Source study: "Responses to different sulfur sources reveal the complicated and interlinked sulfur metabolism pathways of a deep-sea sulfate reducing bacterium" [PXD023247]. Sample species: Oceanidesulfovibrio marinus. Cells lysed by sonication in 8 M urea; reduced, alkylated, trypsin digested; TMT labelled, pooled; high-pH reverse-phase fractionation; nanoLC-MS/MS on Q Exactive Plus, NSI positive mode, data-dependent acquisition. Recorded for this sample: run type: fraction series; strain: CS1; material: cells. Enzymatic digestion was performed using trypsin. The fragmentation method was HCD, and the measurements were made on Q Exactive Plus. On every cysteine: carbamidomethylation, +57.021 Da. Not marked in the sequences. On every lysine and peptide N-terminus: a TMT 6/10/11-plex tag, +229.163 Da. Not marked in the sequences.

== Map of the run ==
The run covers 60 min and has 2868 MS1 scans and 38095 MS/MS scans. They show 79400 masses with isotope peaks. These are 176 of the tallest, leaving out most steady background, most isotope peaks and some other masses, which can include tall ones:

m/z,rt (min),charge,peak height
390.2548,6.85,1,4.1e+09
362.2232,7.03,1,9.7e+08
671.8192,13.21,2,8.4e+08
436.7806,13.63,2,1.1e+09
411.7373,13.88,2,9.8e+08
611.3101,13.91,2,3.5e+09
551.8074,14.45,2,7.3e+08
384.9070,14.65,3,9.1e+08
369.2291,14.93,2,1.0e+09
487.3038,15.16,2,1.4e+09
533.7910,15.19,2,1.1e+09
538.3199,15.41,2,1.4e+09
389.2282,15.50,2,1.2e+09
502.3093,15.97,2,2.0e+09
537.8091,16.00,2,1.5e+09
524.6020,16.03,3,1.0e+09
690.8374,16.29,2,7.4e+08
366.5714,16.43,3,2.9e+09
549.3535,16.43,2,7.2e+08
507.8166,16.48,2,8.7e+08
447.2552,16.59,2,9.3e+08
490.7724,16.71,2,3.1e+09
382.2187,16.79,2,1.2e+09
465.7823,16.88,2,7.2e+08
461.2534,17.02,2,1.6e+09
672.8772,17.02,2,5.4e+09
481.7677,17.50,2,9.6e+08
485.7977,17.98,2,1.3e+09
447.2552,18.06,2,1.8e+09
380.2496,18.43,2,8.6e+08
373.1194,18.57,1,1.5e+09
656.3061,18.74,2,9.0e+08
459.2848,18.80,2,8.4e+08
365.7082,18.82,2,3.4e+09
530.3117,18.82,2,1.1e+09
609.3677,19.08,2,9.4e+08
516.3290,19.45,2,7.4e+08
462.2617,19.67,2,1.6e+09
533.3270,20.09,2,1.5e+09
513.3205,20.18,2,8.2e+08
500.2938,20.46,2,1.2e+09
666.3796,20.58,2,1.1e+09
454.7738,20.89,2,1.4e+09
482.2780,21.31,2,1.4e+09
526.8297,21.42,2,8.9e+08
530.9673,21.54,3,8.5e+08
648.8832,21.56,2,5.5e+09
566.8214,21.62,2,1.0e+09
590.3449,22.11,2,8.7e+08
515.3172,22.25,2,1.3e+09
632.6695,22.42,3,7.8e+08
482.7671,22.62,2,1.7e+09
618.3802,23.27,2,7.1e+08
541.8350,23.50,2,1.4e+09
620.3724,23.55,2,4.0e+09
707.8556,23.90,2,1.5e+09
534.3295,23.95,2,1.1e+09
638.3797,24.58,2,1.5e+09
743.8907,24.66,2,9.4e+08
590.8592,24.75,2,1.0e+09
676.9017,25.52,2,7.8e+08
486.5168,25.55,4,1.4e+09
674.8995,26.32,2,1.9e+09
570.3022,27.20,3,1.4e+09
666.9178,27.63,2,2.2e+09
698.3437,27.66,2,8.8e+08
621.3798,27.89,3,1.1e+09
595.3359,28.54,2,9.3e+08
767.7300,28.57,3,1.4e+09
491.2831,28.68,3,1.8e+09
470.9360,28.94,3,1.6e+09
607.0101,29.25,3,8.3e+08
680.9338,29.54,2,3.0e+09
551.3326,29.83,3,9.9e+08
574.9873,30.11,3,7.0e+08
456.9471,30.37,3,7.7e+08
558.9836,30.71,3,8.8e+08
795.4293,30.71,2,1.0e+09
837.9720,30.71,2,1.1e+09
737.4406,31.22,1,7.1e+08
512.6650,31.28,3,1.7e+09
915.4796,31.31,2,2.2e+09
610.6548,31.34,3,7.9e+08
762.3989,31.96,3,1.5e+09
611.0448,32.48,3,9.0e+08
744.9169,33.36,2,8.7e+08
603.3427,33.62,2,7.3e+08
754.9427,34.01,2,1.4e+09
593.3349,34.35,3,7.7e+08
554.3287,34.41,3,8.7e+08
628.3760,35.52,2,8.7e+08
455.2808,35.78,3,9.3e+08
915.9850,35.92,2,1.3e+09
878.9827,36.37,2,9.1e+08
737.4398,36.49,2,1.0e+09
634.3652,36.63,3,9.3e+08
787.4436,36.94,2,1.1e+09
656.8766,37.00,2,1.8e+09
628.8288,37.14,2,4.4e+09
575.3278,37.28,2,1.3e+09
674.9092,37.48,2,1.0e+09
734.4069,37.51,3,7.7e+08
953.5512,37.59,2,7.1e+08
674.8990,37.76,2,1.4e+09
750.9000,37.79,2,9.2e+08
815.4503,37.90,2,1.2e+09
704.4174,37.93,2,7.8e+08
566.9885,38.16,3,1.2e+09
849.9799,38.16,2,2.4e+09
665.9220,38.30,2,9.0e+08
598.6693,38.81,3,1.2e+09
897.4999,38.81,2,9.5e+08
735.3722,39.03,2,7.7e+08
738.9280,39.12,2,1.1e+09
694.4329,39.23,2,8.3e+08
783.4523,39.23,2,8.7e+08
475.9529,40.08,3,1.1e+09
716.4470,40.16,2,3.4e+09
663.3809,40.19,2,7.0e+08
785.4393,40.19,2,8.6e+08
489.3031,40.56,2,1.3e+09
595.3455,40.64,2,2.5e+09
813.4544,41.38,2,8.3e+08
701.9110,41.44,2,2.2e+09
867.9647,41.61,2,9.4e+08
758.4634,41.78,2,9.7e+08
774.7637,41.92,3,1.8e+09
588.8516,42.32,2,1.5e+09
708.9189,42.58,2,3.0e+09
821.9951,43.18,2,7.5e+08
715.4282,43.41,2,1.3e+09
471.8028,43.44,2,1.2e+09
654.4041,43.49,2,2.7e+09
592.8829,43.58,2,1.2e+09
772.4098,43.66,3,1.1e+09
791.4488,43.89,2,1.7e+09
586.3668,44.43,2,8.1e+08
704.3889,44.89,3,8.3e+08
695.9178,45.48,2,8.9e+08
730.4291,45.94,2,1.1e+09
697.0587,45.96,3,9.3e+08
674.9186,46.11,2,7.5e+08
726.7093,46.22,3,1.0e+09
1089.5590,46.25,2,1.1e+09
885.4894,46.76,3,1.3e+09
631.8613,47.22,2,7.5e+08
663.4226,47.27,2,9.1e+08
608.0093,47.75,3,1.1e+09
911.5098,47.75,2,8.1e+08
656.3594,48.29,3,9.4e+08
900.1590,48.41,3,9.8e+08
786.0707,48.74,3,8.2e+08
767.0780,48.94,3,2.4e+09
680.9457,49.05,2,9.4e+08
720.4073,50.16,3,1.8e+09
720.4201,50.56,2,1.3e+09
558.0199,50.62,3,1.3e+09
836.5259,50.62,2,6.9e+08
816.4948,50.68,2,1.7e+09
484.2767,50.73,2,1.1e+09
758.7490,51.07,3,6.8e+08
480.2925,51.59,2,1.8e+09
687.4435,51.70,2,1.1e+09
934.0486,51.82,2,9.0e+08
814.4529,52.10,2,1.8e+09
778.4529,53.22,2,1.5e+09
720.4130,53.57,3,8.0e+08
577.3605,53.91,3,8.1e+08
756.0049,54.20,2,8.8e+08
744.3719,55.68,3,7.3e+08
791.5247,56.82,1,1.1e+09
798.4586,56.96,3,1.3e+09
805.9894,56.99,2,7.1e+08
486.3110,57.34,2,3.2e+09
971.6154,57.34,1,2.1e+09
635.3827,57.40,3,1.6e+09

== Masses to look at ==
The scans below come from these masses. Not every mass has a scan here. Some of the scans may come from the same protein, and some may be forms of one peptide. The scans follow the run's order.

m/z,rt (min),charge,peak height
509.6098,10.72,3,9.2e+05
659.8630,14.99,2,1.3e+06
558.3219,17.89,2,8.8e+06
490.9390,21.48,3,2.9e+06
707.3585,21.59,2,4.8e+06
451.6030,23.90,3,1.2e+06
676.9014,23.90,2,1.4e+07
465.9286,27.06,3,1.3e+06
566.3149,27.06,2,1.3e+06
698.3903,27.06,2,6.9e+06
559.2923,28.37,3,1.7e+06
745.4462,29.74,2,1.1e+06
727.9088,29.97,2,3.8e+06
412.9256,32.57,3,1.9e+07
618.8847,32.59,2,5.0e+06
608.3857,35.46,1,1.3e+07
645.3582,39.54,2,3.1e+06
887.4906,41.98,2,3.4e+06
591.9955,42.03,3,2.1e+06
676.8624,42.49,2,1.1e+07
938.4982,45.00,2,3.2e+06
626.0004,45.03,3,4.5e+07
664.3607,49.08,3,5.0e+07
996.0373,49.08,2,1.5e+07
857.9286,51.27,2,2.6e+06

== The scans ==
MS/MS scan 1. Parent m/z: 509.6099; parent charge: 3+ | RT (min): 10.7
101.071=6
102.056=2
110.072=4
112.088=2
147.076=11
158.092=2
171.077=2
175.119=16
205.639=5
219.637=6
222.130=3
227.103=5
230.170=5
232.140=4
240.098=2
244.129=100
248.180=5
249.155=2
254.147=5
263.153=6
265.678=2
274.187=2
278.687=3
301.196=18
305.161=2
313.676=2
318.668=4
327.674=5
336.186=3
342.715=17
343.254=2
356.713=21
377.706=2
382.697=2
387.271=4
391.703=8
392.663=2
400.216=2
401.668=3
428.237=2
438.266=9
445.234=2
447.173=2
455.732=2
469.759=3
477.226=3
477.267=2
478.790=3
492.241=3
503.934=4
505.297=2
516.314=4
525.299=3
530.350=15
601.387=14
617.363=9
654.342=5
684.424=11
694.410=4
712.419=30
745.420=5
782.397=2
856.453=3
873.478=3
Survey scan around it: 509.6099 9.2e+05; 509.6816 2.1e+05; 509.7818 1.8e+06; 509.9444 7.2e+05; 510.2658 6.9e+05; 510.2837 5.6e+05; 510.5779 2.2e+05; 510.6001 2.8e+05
Possible identities:
* AHSEQQTELVR (99%)
Protein: Cytosolic protein (E8L03_12360, A0ABX6NGC4)
Identified fragments: imm Q at 101.071; imm E at 102.056; imm H at 110.072; imm R-NH3 at 112.088; y1-NH3+ at 158.092; y1+ at 175.119; b2++ at 219.637; tag ion at 230.170; b3-H2O++ at 254.147; b3++ at 263.153; y2+ at 274.187; b4-H2O++ at 318.668; b4++ at 327.674; b5-H2O++ at 382.697; y3+ at 387.271; b5++ at 391.703; y7-H2O++ at 428.237; b2+ at 438.266; b6++ at 455.732; prec-NH3+++ at 503.934; y4+ at 516.314; b3+ at 525.299; y5+ at 617.363; b4+ at 654.342; y6+ at 745.420; b5+ at 782.397; y7-NH3+ at 856.453; y7+ at 873.478

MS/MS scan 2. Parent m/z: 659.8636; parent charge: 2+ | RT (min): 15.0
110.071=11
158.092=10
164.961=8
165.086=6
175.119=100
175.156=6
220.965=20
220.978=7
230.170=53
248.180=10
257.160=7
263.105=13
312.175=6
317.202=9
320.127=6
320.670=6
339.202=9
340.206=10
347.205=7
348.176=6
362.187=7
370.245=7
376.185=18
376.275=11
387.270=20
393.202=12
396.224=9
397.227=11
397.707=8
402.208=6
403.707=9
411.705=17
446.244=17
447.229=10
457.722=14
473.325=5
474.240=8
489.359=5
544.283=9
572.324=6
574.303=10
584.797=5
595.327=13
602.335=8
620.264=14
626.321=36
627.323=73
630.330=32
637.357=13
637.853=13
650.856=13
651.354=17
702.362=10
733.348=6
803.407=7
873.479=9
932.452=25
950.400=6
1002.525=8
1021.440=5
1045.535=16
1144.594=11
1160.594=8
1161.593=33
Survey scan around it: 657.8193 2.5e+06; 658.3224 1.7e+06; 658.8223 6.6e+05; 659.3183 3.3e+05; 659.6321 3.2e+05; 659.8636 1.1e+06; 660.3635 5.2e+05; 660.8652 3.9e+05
Relative to scan 1, the neutral mass is about 208.10 Da lighter. Shared peaks include that scan's y1+, y3+ and y7+. Moved by the same mass: scan 1's b3+ to 317.202 (b1+ here), b4+ to 446.244 (b2+ here), b5+ to 574.303 (b3+ here).
Possible identities:
* SEQQTELVR (99%)
Protein: Cytosolic protein (E8L03_12360, A0ABX6NGC4)
Identified fragments: y1-NH3+ at 158.092; y1+ at 175.119; tag ion at 230.170; y2-NH3+ at 257.160; b1+ at 317.202; y3-NH3+ at 370.245; y3+ at 387.270; b2+ at 446.244; b3+ at 574.303; prec-H2O++ at 650.856; prec-NH3++ at 651.354; b4+ at 702.362; b5+ at 803.407; y7+ at 873.479; b6+ at 932.452; y8+ at 1002.525; b7+ at 1045.535; b8+ at 1144.594

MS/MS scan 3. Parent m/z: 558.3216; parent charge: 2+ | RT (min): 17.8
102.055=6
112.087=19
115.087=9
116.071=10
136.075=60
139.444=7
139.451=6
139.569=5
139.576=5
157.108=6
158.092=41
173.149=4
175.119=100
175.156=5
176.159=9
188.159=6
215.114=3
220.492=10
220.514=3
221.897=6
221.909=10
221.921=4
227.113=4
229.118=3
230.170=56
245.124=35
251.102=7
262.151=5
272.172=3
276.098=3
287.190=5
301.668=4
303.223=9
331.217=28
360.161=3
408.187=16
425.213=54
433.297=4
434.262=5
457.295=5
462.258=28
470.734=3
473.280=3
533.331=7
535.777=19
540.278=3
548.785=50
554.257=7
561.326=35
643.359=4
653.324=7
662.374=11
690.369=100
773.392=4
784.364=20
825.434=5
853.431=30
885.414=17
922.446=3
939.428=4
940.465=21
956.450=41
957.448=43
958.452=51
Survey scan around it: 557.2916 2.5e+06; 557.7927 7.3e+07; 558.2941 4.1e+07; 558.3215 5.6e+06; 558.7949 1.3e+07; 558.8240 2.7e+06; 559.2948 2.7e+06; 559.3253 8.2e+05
Possible identities: unknown
Part of the spectrum fits: TMVEYSR, charge 2, m/z 557.79; its peaks: y1+ at 175.119; y2+ at 262.151; y3+ at 425.213; b2+ at 462.258; y4+ at 554.257; b3+ at 561.326; y5+ at 653.324; b4+ at 690.369; y6+ at 784.364; b5+ at 853.431; b6+ at 940.465

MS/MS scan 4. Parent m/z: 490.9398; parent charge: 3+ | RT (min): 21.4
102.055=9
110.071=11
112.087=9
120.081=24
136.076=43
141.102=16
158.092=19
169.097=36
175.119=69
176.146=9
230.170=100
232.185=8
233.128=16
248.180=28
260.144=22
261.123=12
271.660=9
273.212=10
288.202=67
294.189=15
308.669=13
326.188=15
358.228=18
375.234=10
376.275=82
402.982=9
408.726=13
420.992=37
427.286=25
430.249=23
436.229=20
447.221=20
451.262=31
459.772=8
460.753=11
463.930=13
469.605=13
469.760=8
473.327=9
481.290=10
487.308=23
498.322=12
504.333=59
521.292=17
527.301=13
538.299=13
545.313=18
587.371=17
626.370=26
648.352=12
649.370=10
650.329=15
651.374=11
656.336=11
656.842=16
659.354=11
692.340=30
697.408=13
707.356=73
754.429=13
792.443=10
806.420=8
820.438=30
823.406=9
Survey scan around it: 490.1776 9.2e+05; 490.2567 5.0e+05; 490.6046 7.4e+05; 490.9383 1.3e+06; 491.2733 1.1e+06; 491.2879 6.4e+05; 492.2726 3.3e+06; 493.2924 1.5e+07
Possible identities:
* QYEGLM[+15.9949]QK (99%)
Protein: Protein translocase subunit SecY (secY, A0A6P1ZH25)
Identified fragments: imm E at 102.055; imm Y at 136.076; tag ion at 230.170; y3-CH4SO++ at 294.189; y3++ at 326.188; b1+ at 358.228; y1+ at 376.275; prec-CH4SO+++ at 469.605; y2-NH3+ at 487.308; y2+ at 504.333; b2+ at 521.292; y3-CH4SO+ at 587.371; b3+ at 650.329; y3+ at 651.374; b4+ at 707.356; a5+ at 792.443; b5+ at 820.438

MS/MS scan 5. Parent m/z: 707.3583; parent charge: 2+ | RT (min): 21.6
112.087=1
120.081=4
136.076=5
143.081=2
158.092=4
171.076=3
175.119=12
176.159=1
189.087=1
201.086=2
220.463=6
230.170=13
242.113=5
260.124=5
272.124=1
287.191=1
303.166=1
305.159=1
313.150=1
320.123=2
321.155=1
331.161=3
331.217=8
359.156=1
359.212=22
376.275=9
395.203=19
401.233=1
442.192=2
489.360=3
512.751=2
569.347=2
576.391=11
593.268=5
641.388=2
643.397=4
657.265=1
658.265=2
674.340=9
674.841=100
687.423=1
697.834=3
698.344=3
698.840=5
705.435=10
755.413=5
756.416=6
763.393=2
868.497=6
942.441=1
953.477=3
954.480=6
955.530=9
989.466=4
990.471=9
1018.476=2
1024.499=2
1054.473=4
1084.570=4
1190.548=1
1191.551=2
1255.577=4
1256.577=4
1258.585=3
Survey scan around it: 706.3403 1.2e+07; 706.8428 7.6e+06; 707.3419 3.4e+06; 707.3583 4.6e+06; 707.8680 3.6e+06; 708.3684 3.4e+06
Possible identities:
* GNAGSFQNSFR (90%)
Protein: Formamidopyrimidine-DNA glycosylase (mutM, A0ABX6NKI1)
Identified fragments: imm R-NH3 at 112.087; imm F at 120.081; y1-NH3+ at 158.092; y1+ at 175.119; tag ion at 230.170; b1+ at 287.191; y2-NH3+ at 305.159; b2+ at 401.233; prec-H2O++ at 698.344; prec-NH3++ at 698.840; b6+ at 763.393; y8+ at 942.441
Apparently also in the isolation window: EPIADM[+15.9949]DGYR, charge 2, m/z 706.34; its peaks: y3+ at 395.203; b3+ at 569.347; y5+ at 657.265; b5+ at 755.413

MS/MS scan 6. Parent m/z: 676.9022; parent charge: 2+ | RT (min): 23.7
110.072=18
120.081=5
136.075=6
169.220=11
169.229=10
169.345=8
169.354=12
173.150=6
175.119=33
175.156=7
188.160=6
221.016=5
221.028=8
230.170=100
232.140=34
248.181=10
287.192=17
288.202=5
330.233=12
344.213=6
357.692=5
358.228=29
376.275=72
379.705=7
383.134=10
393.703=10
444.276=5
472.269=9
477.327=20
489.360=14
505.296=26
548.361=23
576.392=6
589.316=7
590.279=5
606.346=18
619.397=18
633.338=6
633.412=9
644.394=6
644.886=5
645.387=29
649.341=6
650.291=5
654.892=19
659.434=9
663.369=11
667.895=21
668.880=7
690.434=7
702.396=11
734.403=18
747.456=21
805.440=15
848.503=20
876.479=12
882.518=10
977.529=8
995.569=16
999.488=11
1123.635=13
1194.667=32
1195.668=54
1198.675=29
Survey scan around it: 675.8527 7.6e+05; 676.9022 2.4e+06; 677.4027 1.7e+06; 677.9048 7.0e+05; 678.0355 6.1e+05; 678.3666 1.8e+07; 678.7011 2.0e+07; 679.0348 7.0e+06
Possible identities:
* GAFTGAAATK (99%)
Protein: Sigma-54-dependent Fis family transcriptional regulator (DQK91_17845, A0A6P1ZCE1)
Identified fragments: imm F at 120.081; tag ion at 230.170; b1+ at 287.192; a2+ at 330.233; b2+ at 358.228; y1+ at 376.275; y2+ at 477.327; b3+ at 505.296; y3+ at 548.361; b4+ at 606.346; y4+ at 619.397; b5+ at 663.369; prec-H2O++ at 667.895; y5+ at 690.434; b6+ at 734.403; y6+ at 747.456; b7+ at 805.440; y7+ at 848.503; b8+ at 876.479; b9+ at 977.529; y8+ at 995.569

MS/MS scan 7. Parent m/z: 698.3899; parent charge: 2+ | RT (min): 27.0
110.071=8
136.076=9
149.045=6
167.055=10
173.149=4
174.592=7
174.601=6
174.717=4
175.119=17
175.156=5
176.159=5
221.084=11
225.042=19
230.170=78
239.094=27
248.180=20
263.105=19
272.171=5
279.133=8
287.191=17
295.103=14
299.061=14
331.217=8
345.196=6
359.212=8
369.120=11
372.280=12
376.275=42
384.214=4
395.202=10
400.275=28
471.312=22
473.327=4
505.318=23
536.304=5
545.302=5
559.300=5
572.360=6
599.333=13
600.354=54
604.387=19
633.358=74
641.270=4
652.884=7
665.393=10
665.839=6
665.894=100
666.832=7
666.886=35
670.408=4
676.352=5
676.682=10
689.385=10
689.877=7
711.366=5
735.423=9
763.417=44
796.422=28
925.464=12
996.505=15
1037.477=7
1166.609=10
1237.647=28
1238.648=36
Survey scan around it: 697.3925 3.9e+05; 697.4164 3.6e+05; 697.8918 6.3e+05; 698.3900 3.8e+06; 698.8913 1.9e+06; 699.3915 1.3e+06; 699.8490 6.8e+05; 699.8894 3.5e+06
Possible identities:
* GLAEYPCK (99%)
Protein: Cytosolic protein (E8L03_12360, A0ABX6NGC4)
Identified fragments: imm Y at 136.076; tag ion at 230.170; b1+ at 287.191; a2+ at 372.280; y1+ at 376.275; b2+ at 400.275; b3+ at 471.312; y2+ at 536.304; a4+ at 572.360; b4+ at 600.354; y3+ at 633.358; prec-H2O++ at 689.385; prec-NH3++ at 689.877; a5+ at 735.423; b5+ at 763.417; y4+ at 796.422; y5+ at 925.464; y6+ at 996.505

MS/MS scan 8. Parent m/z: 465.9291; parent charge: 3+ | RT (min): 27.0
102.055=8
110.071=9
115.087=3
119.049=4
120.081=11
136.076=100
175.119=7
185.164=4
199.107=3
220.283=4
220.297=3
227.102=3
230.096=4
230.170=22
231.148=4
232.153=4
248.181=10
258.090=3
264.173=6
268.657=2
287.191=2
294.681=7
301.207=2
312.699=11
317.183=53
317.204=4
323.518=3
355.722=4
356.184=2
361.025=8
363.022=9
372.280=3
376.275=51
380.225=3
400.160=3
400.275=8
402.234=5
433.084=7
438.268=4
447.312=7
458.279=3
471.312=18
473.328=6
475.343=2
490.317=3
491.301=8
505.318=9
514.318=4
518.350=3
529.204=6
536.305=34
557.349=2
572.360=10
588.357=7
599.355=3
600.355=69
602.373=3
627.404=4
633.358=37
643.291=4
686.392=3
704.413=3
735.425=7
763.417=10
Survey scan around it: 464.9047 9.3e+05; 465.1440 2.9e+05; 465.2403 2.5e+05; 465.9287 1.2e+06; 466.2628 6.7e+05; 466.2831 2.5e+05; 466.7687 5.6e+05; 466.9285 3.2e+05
The same neutral mass as scan 7, at another charge and at about the same time. Shared peaks include that scan's b1+, b2+, b3+, b4+, b5+, y1+, y2+ and y3+.
Possible identities:
* GLAEYPCK (99%)
Protein: Cytosolic protein (E8L03_12360, A0ABX6NGC4)
Identified fragments: imm E at 102.055; imm Y at 136.076; internal PC-CO at 230.096; tag ion at 230.170; internal PC at 258.090; y2++ at 268.657; b1+ at 287.191; y3++ at 317.183; a2+ at 372.280; y1+ at 376.275; b2+ at 400.275; b3+ at 471.312; y2+ at 536.305; a4+ at 572.360; b4+ at 600.355; y3+ at 633.358; a5+ at 735.425; b5+ at 763.417

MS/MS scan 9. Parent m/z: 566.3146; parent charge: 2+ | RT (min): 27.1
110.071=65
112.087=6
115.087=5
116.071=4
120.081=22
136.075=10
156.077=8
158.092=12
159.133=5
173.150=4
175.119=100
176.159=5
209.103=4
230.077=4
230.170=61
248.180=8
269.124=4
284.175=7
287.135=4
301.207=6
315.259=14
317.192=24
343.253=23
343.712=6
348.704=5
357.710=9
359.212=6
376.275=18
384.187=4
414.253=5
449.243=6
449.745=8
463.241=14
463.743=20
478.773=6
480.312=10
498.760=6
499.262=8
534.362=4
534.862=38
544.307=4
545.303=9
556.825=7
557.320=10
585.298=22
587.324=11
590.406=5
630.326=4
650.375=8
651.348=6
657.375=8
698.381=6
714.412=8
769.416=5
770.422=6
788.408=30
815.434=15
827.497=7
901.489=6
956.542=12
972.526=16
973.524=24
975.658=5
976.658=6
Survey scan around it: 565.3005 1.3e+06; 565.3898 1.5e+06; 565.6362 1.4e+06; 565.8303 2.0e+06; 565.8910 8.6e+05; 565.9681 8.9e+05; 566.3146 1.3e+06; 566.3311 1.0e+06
Possible identities:
* ELDLDAAR (95%)
Protein: HD-GYP domain-containing protein (E8L03_18360, A0ABX6NJK4)
Identified fragments: imm R-NH3 at 112.087; y1-NH3+ at 158.092; y1+ at 175.119; tag ion at 230.170; y3+ at 317.192; b1+ at 359.212; y5+ at 545.303; b3+ at 587.324; b5+ at 815.434
Apparently also in the isolation window: LEQGMHALPSPER, charge 3, m/z 565.30; its peaks: y5+ at 585.298; b4+ at 657.375; y6+ at 698.381; y7+ at 769.416

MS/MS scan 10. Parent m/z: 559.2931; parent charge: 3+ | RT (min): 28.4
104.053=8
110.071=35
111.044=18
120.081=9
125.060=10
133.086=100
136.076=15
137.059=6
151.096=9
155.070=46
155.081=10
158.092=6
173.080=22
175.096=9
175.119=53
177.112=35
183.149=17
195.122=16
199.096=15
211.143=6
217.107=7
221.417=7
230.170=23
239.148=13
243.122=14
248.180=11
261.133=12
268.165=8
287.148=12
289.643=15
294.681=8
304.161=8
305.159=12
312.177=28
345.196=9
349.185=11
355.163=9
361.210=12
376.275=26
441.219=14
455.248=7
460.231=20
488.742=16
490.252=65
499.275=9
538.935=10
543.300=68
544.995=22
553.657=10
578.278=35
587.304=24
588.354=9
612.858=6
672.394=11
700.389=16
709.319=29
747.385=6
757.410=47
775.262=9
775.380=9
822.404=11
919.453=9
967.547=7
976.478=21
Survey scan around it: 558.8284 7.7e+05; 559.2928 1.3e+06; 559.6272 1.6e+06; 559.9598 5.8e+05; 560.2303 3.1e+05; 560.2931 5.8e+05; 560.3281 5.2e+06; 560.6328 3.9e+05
Possible identities: none found

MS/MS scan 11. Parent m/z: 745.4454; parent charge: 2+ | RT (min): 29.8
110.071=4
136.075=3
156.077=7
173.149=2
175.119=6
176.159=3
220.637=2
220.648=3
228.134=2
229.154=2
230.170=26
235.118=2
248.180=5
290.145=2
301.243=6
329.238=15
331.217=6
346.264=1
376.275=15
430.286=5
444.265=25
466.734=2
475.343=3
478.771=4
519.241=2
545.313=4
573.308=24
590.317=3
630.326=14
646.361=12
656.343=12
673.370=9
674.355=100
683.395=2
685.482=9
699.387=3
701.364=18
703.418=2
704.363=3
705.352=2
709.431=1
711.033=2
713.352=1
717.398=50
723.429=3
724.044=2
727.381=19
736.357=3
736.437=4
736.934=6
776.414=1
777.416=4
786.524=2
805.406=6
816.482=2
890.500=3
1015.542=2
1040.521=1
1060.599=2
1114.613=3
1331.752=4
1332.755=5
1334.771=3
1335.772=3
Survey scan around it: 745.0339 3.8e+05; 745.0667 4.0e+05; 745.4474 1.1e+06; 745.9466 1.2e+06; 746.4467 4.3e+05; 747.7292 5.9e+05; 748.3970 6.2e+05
Possible identities:
* TVCNTPLVK (85%)
Protein: Formamidopyrimidine-DNA glycosylase (mutM, A0ABX6NKI1)
Identified fragments: tag ion at 230.170; b1+ at 331.217; y1+ at 376.275; b2+ at 430.286; y2+ at 475.343; b3+ at 590.317; y4+ at 685.482; b4+ at 704.363; prec-H2O++ at 736.437; prec-NH3++ at 736.934; a5+ at 777.416; y5+ at 786.524; b5+ at 805.406; b7+ at 1015.542; y7+ at 1060.599; b8+ at 1114.613

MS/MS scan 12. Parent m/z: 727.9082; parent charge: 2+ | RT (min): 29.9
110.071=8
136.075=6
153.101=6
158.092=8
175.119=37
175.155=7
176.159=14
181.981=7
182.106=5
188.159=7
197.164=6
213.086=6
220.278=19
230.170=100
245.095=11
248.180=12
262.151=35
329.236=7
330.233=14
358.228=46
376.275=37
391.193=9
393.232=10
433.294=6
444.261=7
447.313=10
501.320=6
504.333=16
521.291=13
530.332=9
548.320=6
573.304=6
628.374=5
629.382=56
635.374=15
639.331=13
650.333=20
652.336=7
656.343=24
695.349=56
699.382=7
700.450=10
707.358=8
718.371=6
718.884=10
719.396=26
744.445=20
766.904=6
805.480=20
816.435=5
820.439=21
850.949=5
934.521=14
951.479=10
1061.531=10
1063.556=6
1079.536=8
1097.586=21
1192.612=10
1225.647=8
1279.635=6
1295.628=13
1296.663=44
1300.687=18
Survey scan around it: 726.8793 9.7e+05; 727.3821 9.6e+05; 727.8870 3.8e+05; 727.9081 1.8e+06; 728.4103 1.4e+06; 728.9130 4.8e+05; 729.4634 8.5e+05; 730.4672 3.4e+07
Relative to scan 4, the neutral mass is about 16.00 Da lighter. The peaks in common include that scan's b1+, b2+, b3+, b4+, b5+, y1+ and y2+. Moved by the same mass: scan 4's y3+ to 635.374.
Possible identities:
* QYEGLMQK (99%)
Protein: Protein translocase subunit SecY (secY, A0A6P1ZH25)
Identified fragments: imm Y at 136.075; tag ion at 230.170; a1+ at 330.233; b1+ at 358.228; y1+ at 376.275; y2+ at 504.333; b2+ at 521.291; y3+ at 635.374; b3+ at 650.333; b4+ at 707.358; prec-NH3++ at 719.396; y5+ at 805.480; b5+ at 820.439; y6+ at 934.521; b6+ at 951.479; b7-H2O+ at 1061.531; b7+ at 1079.536; y7+ at 1097.586

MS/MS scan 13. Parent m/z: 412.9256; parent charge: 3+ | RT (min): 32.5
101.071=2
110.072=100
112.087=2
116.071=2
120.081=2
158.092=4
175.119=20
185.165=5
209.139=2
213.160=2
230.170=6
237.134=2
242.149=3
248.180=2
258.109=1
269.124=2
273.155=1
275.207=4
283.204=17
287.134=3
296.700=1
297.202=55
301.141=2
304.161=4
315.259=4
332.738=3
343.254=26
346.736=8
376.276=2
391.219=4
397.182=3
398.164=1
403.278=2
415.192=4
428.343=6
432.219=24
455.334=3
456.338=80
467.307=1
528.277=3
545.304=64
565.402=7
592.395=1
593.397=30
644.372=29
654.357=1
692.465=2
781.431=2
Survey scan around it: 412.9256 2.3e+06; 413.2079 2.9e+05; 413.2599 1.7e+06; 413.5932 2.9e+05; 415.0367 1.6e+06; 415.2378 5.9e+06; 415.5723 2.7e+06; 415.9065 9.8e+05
Possible identities:
* LLHVLQER (99%)
Protein: Sigma-54-dependent Fis family transcriptional regulator (DQK91_17845, A0A6P1ZCE1)
Identified fragments: imm Q at 101.071; imm H at 110.072; imm R-NH3 at 112.087; y1-NH3+ at 158.092; y1+ at 175.119; internal VL-CO at 185.165; internal HV-CO at 209.139; internal VL at 213.160; tag ion at 230.170; internal HV at 237.134; internal LQ at 242.149; internal QE at 258.109; y4++ at 273.155; y2-NH3+ at 287.134; b3++ at 297.202; y2+ at 304.161; a1+ at 315.259; b1+ at 343.254; b4++ at 346.736; y6++ at 391.219; b5++ at 403.278; y3-NH3+ at 415.192; a2+ at 428.343; y3+ at 432.219; b2+ at 456.338; b6++ at 467.307; y4-NH3+ at 528.277; y4+ at 545.304; a3+ at 565.402; b3+ at 593.397; y5+ at 644.372; b4+ at 692.465; y6+ at 781.431

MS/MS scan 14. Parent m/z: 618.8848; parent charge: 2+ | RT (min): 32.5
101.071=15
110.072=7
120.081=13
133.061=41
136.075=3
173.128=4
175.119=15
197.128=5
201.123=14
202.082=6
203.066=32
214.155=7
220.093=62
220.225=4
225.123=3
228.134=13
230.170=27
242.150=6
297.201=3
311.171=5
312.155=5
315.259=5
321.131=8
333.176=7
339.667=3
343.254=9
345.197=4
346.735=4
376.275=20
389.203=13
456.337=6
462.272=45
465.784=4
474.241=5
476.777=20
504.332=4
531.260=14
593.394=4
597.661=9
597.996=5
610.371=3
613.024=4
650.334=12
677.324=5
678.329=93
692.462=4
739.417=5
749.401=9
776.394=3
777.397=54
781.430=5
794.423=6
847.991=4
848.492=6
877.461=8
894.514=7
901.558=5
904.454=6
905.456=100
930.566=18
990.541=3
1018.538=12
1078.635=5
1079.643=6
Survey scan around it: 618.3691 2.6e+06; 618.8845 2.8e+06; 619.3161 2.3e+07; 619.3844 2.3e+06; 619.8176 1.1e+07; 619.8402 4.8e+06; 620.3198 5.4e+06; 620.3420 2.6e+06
The same neutral mass as scan 13, in a different charge state and at about the same time. Shared peaks include scan 13's b1+, b2+, b3+, b4+, b4++, y1+ and y6+.
Possible identities:
* LLHVLQER (90%)
Protein: Sigma-54-dependent Fis family transcriptional regulator (DQK91_17845, A0A6P1ZCE1)
Identified fragments: imm Q at 101.071; imm H at 110.072; y1+ at 175.119; tag ion at 230.170; a1+ at 315.259; b1+ at 343.254; b4++ at 346.735; b2+ at 456.337; b3+ at 593.394; prec-NH3++ at 610.371; b4+ at 692.462; y6+ at 781.430; y7+ at 894.514

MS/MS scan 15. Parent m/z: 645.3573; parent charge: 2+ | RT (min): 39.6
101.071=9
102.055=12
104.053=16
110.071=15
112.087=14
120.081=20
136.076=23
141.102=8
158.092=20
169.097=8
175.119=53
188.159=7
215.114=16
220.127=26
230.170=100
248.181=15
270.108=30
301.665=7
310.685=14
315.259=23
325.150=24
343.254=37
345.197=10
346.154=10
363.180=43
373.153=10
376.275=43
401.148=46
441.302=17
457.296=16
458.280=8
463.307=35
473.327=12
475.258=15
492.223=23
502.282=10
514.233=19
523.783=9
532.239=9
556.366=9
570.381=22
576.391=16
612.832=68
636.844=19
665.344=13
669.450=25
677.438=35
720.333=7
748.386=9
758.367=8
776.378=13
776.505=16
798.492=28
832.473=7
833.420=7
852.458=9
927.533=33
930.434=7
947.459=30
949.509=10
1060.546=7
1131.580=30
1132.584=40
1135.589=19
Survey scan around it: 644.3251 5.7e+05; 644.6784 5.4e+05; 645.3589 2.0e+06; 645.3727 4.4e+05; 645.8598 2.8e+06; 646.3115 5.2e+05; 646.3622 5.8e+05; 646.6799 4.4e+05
Possible identities:
* INLVEEMGR (99%)
Protein: HD-GYP domain-containing protein (E8L03_18360, A0ABX6NJK4)
Identified fragments: imm E at 102.055; imm M at 104.053; imm R-NH3 at 112.087; y1-NH3+ at 158.092; y1+ at 175.119; y2-NH3+ at 215.114; tag ion at 230.170; a1+ at 315.259; b1+ at 343.254; y3-NH3+ at 346.154; y3+ at 363.180; b2+ at 457.296; y4+ at 492.223; b3+ at 570.381; prec-NH3++ at 636.844; b4+ at 669.450; y6+ at 720.333; b5+ at 798.492; y7+ at 833.420; b6+ at 927.533; y8-NH3+ at 930.434; y8+ at 947.459

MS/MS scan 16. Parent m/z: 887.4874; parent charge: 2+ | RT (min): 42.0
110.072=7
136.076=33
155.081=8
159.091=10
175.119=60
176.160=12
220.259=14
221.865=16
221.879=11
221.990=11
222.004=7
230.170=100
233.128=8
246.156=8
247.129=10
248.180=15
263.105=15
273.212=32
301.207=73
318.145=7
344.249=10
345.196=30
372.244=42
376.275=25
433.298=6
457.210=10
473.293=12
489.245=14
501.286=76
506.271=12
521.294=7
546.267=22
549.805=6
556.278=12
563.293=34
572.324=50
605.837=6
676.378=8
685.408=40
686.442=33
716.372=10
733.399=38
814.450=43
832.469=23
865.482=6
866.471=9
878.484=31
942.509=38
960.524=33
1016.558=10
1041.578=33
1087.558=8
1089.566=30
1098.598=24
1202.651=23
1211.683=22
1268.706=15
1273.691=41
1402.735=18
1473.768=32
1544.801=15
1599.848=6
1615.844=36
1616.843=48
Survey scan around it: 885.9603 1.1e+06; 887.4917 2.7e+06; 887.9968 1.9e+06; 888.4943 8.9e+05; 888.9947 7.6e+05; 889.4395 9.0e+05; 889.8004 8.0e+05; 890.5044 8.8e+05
Possible identities:
* AAEALEQVGLGPYAR (99%)
Protein: Glycine betaine/L-proline ABC transporter ATP-binding protein ProV (proV, A0ABX6NLA9)
Identified fragments: imm Y at 136.076; internal GP at 155.081; y1+ at 175.119; tag ion at 230.170; y2+ at 246.156; a1+ at 273.212; b1+ at 301.207; internal GPY at 318.145; a2+ at 344.249; b2+ at 372.244; a3+ at 473.293; y4-NH3+ at 489.245; b3+ at 501.286; y4+ at 506.271; y5-NH3+ at 546.267; y5+ at 563.293; b4+ at 572.324; y6+ at 676.378; b5+ at 685.408; y7-NH3+ at 716.372; y7+ at 733.399; b6+ at 814.450; y8+ at 832.469; prec-H2O++ at 878.484; b7+ at 942.509; y9+ at 960.524; b8+ at 1041.578; y10+ at 1089.566; b9+ at 1098.598; y11+ at 1202.651; b10+ at 1211.683; b11+ at 1268.706; y12+ at 1273.691; y13+ at 1402.735; y14+ at 1473.768; b14+ at 1599.848

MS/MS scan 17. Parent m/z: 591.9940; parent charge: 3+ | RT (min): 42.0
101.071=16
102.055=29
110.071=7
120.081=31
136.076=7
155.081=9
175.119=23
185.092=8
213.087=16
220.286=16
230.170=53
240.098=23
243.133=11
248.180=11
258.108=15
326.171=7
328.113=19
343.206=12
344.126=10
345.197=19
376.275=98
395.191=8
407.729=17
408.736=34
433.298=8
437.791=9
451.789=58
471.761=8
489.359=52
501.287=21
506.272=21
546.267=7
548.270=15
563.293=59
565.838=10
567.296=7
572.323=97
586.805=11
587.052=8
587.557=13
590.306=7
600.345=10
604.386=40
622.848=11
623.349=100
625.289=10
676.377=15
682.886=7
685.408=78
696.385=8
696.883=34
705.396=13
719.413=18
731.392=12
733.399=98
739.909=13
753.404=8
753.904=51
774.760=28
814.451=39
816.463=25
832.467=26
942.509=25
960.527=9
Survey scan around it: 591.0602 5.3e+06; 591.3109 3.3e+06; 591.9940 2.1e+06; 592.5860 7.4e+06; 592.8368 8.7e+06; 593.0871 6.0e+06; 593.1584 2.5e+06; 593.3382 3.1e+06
The same neutral mass as scan 16, in a different charge state and at about the same time. Recurring here: that scan's b7+, y1+, y4+, y5+, y6+, y7+, y8+ and y9+.
Possible identities:
* AAEALEQVGLGPYAR (99%)
Protein: Glycine betaine/L-proline ABC transporter ATP-binding protein ProV (proV, A0ABX6NLA9)
Identified fragments: imm Q at 101.071; imm E at 102.055; imm Y at 136.076; y1+ at 175.119; tag ion at 230.170; b3+ at 501.287; y4+ at 506.272; y5-NH3+ at 546.267; y5+ at 563.293; b4+ at 572.323; y6+ at 676.377; b5+ at 685.408; y7+ at 733.399; b6+ at 814.451; y8+ at 832.467; b7+ at 942.509; y9+ at 960.527

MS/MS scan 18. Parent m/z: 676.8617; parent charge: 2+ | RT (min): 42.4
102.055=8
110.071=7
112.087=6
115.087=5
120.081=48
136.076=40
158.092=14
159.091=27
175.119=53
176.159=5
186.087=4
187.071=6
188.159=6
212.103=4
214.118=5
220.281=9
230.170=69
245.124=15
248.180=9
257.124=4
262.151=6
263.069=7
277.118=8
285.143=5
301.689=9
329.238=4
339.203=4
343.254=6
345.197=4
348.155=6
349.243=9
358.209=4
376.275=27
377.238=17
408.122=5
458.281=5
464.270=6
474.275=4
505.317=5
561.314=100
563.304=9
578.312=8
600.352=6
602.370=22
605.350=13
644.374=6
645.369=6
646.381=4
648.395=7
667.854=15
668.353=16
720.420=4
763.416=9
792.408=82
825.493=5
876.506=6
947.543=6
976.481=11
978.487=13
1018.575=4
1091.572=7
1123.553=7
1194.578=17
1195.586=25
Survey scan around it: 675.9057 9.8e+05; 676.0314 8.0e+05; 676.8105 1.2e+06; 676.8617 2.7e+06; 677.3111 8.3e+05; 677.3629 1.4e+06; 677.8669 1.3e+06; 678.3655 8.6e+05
Possible identities:
* FSNVDWLSR (99%)
Protein: Protein translocase subunit SecY (secY, A0A6P1ZH25)
Identified fragments: imm R-NH3 at 112.087; imm F at 120.081; y1-NH3+ at 158.092; imm W at 159.091; y1+ at 175.119; internal NV at 214.118; tag ion at 230.170; y2-NH3+ at 245.124; y2+ at 262.151; a1+ at 349.243; y3-NH3+ at 358.209; b1+ at 377.238; b2+ at 464.270; y4+ at 561.314; b3+ at 578.312; prec-H2O++ at 667.854; prec-NH3++ at 668.353; b5+ at 792.408; y8+ at 976.481; b6+ at 978.487; b7+ at 1091.572

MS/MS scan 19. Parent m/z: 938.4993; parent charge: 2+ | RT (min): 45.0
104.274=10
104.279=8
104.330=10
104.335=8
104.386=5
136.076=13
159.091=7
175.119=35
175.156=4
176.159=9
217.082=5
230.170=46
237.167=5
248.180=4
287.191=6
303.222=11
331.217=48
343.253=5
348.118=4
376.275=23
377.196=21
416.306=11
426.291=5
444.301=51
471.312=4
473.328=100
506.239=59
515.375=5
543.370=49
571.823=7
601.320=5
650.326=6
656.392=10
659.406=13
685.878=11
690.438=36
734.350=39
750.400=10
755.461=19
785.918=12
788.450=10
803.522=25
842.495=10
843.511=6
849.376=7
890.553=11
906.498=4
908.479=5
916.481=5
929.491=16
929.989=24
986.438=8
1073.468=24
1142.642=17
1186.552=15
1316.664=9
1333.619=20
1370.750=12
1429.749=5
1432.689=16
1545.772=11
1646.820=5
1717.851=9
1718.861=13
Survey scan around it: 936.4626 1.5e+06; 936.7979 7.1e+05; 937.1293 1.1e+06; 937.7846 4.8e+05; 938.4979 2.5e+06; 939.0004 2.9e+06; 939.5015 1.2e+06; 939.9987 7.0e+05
Possible identities:
* TIVFISHDLDEAMR (99%)
Protein: Glycine betaine/L-proline ABC transporter ATP-binding protein ProV (proV, A0ABX6NLA9)
Identified fragments: y1+ at 175.119; tag ion at 230.170; a1+ at 303.222; b1+ at 331.217; y3+ at 377.196; a2+ at 416.306; b2-H2O+ at 426.291; b2+ at 444.301; y4+ at 506.239; a3+ at 515.375; b3+ at 543.370; b8++ at 571.823; b10++ at 685.878; b4+ at 690.438; y6+ at 734.350; b11++ at 750.400; b12++ at 785.918; b5+ at 803.522; y7+ at 849.376; b6+ at 890.553; prec-H2O++ at 929.491; prec-NH3++ at 929.989; y8+ at 986.438; y9+ at 1073.468; b8+ at 1142.642; y10+ at 1186.552; y11+ at 1333.619; b10+ at 1370.750; y12+ at 1432.689; y13+ at 1545.772

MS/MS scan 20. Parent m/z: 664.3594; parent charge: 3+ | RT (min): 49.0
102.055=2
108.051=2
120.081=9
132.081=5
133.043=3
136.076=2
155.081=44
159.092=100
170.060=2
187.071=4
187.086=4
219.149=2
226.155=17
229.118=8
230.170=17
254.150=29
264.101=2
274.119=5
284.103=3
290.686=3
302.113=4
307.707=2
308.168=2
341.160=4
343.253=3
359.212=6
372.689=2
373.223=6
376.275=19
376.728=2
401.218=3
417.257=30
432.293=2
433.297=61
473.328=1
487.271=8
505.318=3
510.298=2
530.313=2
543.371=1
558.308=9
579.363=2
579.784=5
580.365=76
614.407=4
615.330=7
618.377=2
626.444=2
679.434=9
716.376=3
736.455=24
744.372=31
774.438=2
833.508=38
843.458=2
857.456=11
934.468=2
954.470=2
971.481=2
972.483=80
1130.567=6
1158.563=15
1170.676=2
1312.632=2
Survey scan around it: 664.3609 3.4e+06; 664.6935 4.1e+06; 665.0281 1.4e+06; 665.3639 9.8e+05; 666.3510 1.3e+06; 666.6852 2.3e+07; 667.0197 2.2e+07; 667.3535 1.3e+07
Possible identities:
* EQAGEIDWPGVFGK (99%)
Protein: DUF169 domain-containing protein (DQK91_05630, A0A6P1ZJ98)
Identified fragments: imm E at 102.055; imm F at 120.081; internal PG at 155.081; imm W at 159.092; internal GE at 187.071; internal ID at 229.118; tag ion at 230.170; internal PGV at 254.150; internal DW-CO at 274.119; y3++ at 290.686; internal DW at 302.113; internal WPG at 341.160; b1+ at 359.212; y1+ at 376.275; internal PGVF at 401.218; y6++ at 417.257; y2+ at 433.297; b2+ at 487.271; y7++ at 510.298; a3+ at 530.313; b3+ at 558.308; y3+ at 580.365; b4+ at 615.330; y4+ at 679.434; a5+ at 716.376; y5+ at 736.455; b5+ at 744.372; y6+ at 833.508; b6+ at 857.456; b7-H2O+ at 954.470; b7+ at 972.483; a8+ at 1130.567; b8+ at 1158.563; b10+ at 1312.632

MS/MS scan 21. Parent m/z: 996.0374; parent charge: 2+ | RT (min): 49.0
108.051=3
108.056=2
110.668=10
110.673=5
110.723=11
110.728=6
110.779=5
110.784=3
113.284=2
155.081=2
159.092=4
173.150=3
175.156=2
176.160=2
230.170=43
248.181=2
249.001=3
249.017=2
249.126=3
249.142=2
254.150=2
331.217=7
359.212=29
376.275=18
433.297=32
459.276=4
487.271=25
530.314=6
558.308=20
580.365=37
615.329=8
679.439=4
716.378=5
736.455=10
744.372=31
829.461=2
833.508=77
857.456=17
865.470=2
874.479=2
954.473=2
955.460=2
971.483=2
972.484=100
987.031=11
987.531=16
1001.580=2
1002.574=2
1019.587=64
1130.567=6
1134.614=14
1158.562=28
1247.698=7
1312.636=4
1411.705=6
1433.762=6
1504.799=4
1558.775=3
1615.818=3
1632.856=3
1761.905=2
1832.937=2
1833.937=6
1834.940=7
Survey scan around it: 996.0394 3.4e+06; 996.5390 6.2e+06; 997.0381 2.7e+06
Same neutral mass as scan 20, at another charge and at about the same time. The peaks in common include scan 20's b8+, b10+, y1+, y2+, y3+, y4+, y5+ and y6+.
Possible identities:
* EQAGEIDWPGVFGK (99%)
Protein: DUF169 domain-containing protein (DQK91_05630, A0A6P1ZJ98)
Identified fragments: internal PG at 155.081; imm W at 159.092; tag ion at 230.170; internal PGV at 254.150; a1+ at 331.217; b1+ at 359.212; y1+ at 376.275; y2+ at 433.297; a2+ at 459.276; b2+ at 487.271; a3+ at 530.314; b3+ at 558.308; y3+ at 580.365; b4+ at 615.329; y4+ at 679.439; a5+ at 716.378; y5+ at 736.455; b5+ at 744.372; a6+ at 829.461; y6+ at 833.508; b6+ at 857.456; b7-H2O+ at 954.473; b7-NH3+ at 955.460; b7+ at 972.484; prec-H2O++ at 987.031; prec-NH3++ at 987.531; y7+ at 1019.587; a8+ at 1130.567; y8+ at 1134.614; b8+ at 1158.562; y9+ at 1247.698; b10+ at 1312.636; b11+ at 1411.705; y11+ at 1433.762; y12+ at 1504.799; b12+ at 1558.775; y13+ at 1632.856

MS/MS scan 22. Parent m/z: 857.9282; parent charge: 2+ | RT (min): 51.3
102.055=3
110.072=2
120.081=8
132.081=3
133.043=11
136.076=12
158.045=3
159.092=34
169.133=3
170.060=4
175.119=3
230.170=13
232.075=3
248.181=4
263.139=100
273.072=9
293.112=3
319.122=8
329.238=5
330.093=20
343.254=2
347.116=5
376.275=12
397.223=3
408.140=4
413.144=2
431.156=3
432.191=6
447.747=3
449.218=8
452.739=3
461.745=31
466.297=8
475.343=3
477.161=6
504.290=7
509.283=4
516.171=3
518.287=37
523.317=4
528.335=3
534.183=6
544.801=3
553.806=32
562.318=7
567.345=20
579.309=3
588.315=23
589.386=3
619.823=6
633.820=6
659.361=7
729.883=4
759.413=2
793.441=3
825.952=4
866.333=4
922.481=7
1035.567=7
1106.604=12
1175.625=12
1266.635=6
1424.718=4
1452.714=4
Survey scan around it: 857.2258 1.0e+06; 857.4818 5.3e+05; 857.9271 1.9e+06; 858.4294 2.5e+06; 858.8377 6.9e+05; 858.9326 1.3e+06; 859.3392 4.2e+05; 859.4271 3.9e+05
Possible identities:
* VHTPEELACWPF (99%)
Protein: Formamidopyrimidine-DNA glycosylase (mutM, A0ABX6NKI1)
Identified fragments: imm E at 102.055; imm H at 110.072; imm F at 120.081; imm C(cam) at 133.043; imm W at 159.092; tag ion at 230.170; internal AC at 232.075; y2+ at 263.139; internal CW-CO at 319.122; b1+ at 329.238; internal CW at 347.116; y3+ at 449.218; b6-H2O++ at 452.739; b6++ at 461.745; b2+ at 466.297; b7-H2O++ at 509.283; b7++ at 518.287; b8-H2O++ at 544.801; b8++ at 553.806; b3+ at 567.345; b9++ at 633.820; b5+ at 793.441; b6+ at 922.481; b7+ at 1035.567; b8+ at 1106.604; b9+ at 1266.635; a10+ at 1424.718; b10+ at 1452.714

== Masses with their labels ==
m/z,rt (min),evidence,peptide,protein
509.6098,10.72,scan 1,AHSEQQTELVR,Cytosolic protein (A0ABX6NGC4)
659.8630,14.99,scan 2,SEQQTELVR,Cytosolic protein (A0ABX6NGC4)
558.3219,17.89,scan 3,unlabelled,-
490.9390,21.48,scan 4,QYEGLM[+15.9949]QK,secY
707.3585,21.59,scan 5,GNAGSFQNSFR,mutM
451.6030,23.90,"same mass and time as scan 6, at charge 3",GAFTGAAATK,Sigma-54-dependent Fis family transcriptional regulator (A0A6P1ZCE1)
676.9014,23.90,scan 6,GAFTGAAATK,Sigma-54-dependent Fis family transcriptional regulator (A0A6P1ZCE1)
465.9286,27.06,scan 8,GLAEYPCK,Cytosolic protein (A0ABX6NGC4)
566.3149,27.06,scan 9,ELDLDAAR,HD-GYP domain-containing protein (A0ABX6NJK4)
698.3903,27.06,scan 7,GLAEYPCK,Cytosolic protein (A0ABX6NGC4)
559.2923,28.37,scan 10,unlabelled,-
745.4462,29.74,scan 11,TVCNTPLVK,mutM
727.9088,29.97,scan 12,QYEGLMQK,secY
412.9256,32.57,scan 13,LLHVLQER,Sigma-54-dependent Fis family transcriptional regulator (A0A6P1ZCE1)
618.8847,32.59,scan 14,LLHVLQER,Sigma-54-dependent Fis family transcriptional regulator (A0A6P1ZCE1)
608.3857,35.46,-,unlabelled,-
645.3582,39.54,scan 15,INLVEEMGR,HD-GYP domain-containing protein (A0ABX6NJK4)
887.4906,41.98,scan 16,AAEALEQVGLGPYAR,proV
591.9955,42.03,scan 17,AAEALEQVGLGPYAR,proV
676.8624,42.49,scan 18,FSNVDWLSR,secY
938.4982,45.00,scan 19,TIVFISHDLDEAMR,proV
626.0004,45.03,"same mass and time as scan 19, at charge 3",TIVFISHDLDEAMR,proV
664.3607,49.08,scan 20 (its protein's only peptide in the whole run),EQAGEIDWPGVFGK,DUF169 domain-containing protein (A0A6P1ZJ98) (rests on one peptide)
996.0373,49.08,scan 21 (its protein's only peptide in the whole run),EQAGEIDWPGVFGK,DUF169 domain-containing protein (A0A6P1ZJ98) (rests on one peptide)
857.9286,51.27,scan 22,VHTPEELACWPF,mutM

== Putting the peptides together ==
- Scans 1, 2, 7 and 8: 3 peptides of Cytosolic protein (E8L03_12360, A0ABX6NGC4). These scans cover residues 2-12 and 192-199 of its 242 residues.
- Scans 4, 12 and 18: 2 peptides of Protein translocase subunit SecY (secY, A0A6P1ZH25). These scans cover residues 292-300 and 423-430 of its 436 residues.
- Scans 5, 11 and 22: 3 peptides of Formamidopyrimidine-DNA glycosylase (mutM, A0ABX6NKI1). These scans cover residues 122-133, 231-241 and 251-259 of its 276 residues.
- Scans 6, 13 and 14: 2 peptides of Sigma-54-dependent Fis family transcriptional regulator (DQK91_17845, A0A6P1ZCE1). These scans cover residues 219-228 and 256-263 of its 448 residues.
- Scans 9 and 15: 2 peptides of HD-GYP domain-containing protein (E8L03_18360, A0ABX6NJK4). These scans cover residues 89-97 and 367-374 of its 400 residues.
- Scans 16, 17 and 19: 2 peptides of Glycine betaine/L-proline ABC transporter ATP-binding protein ProV (proV, A0ABX6NLA9). These scans cover residues 145-159 and 217-230 of its 406 residues.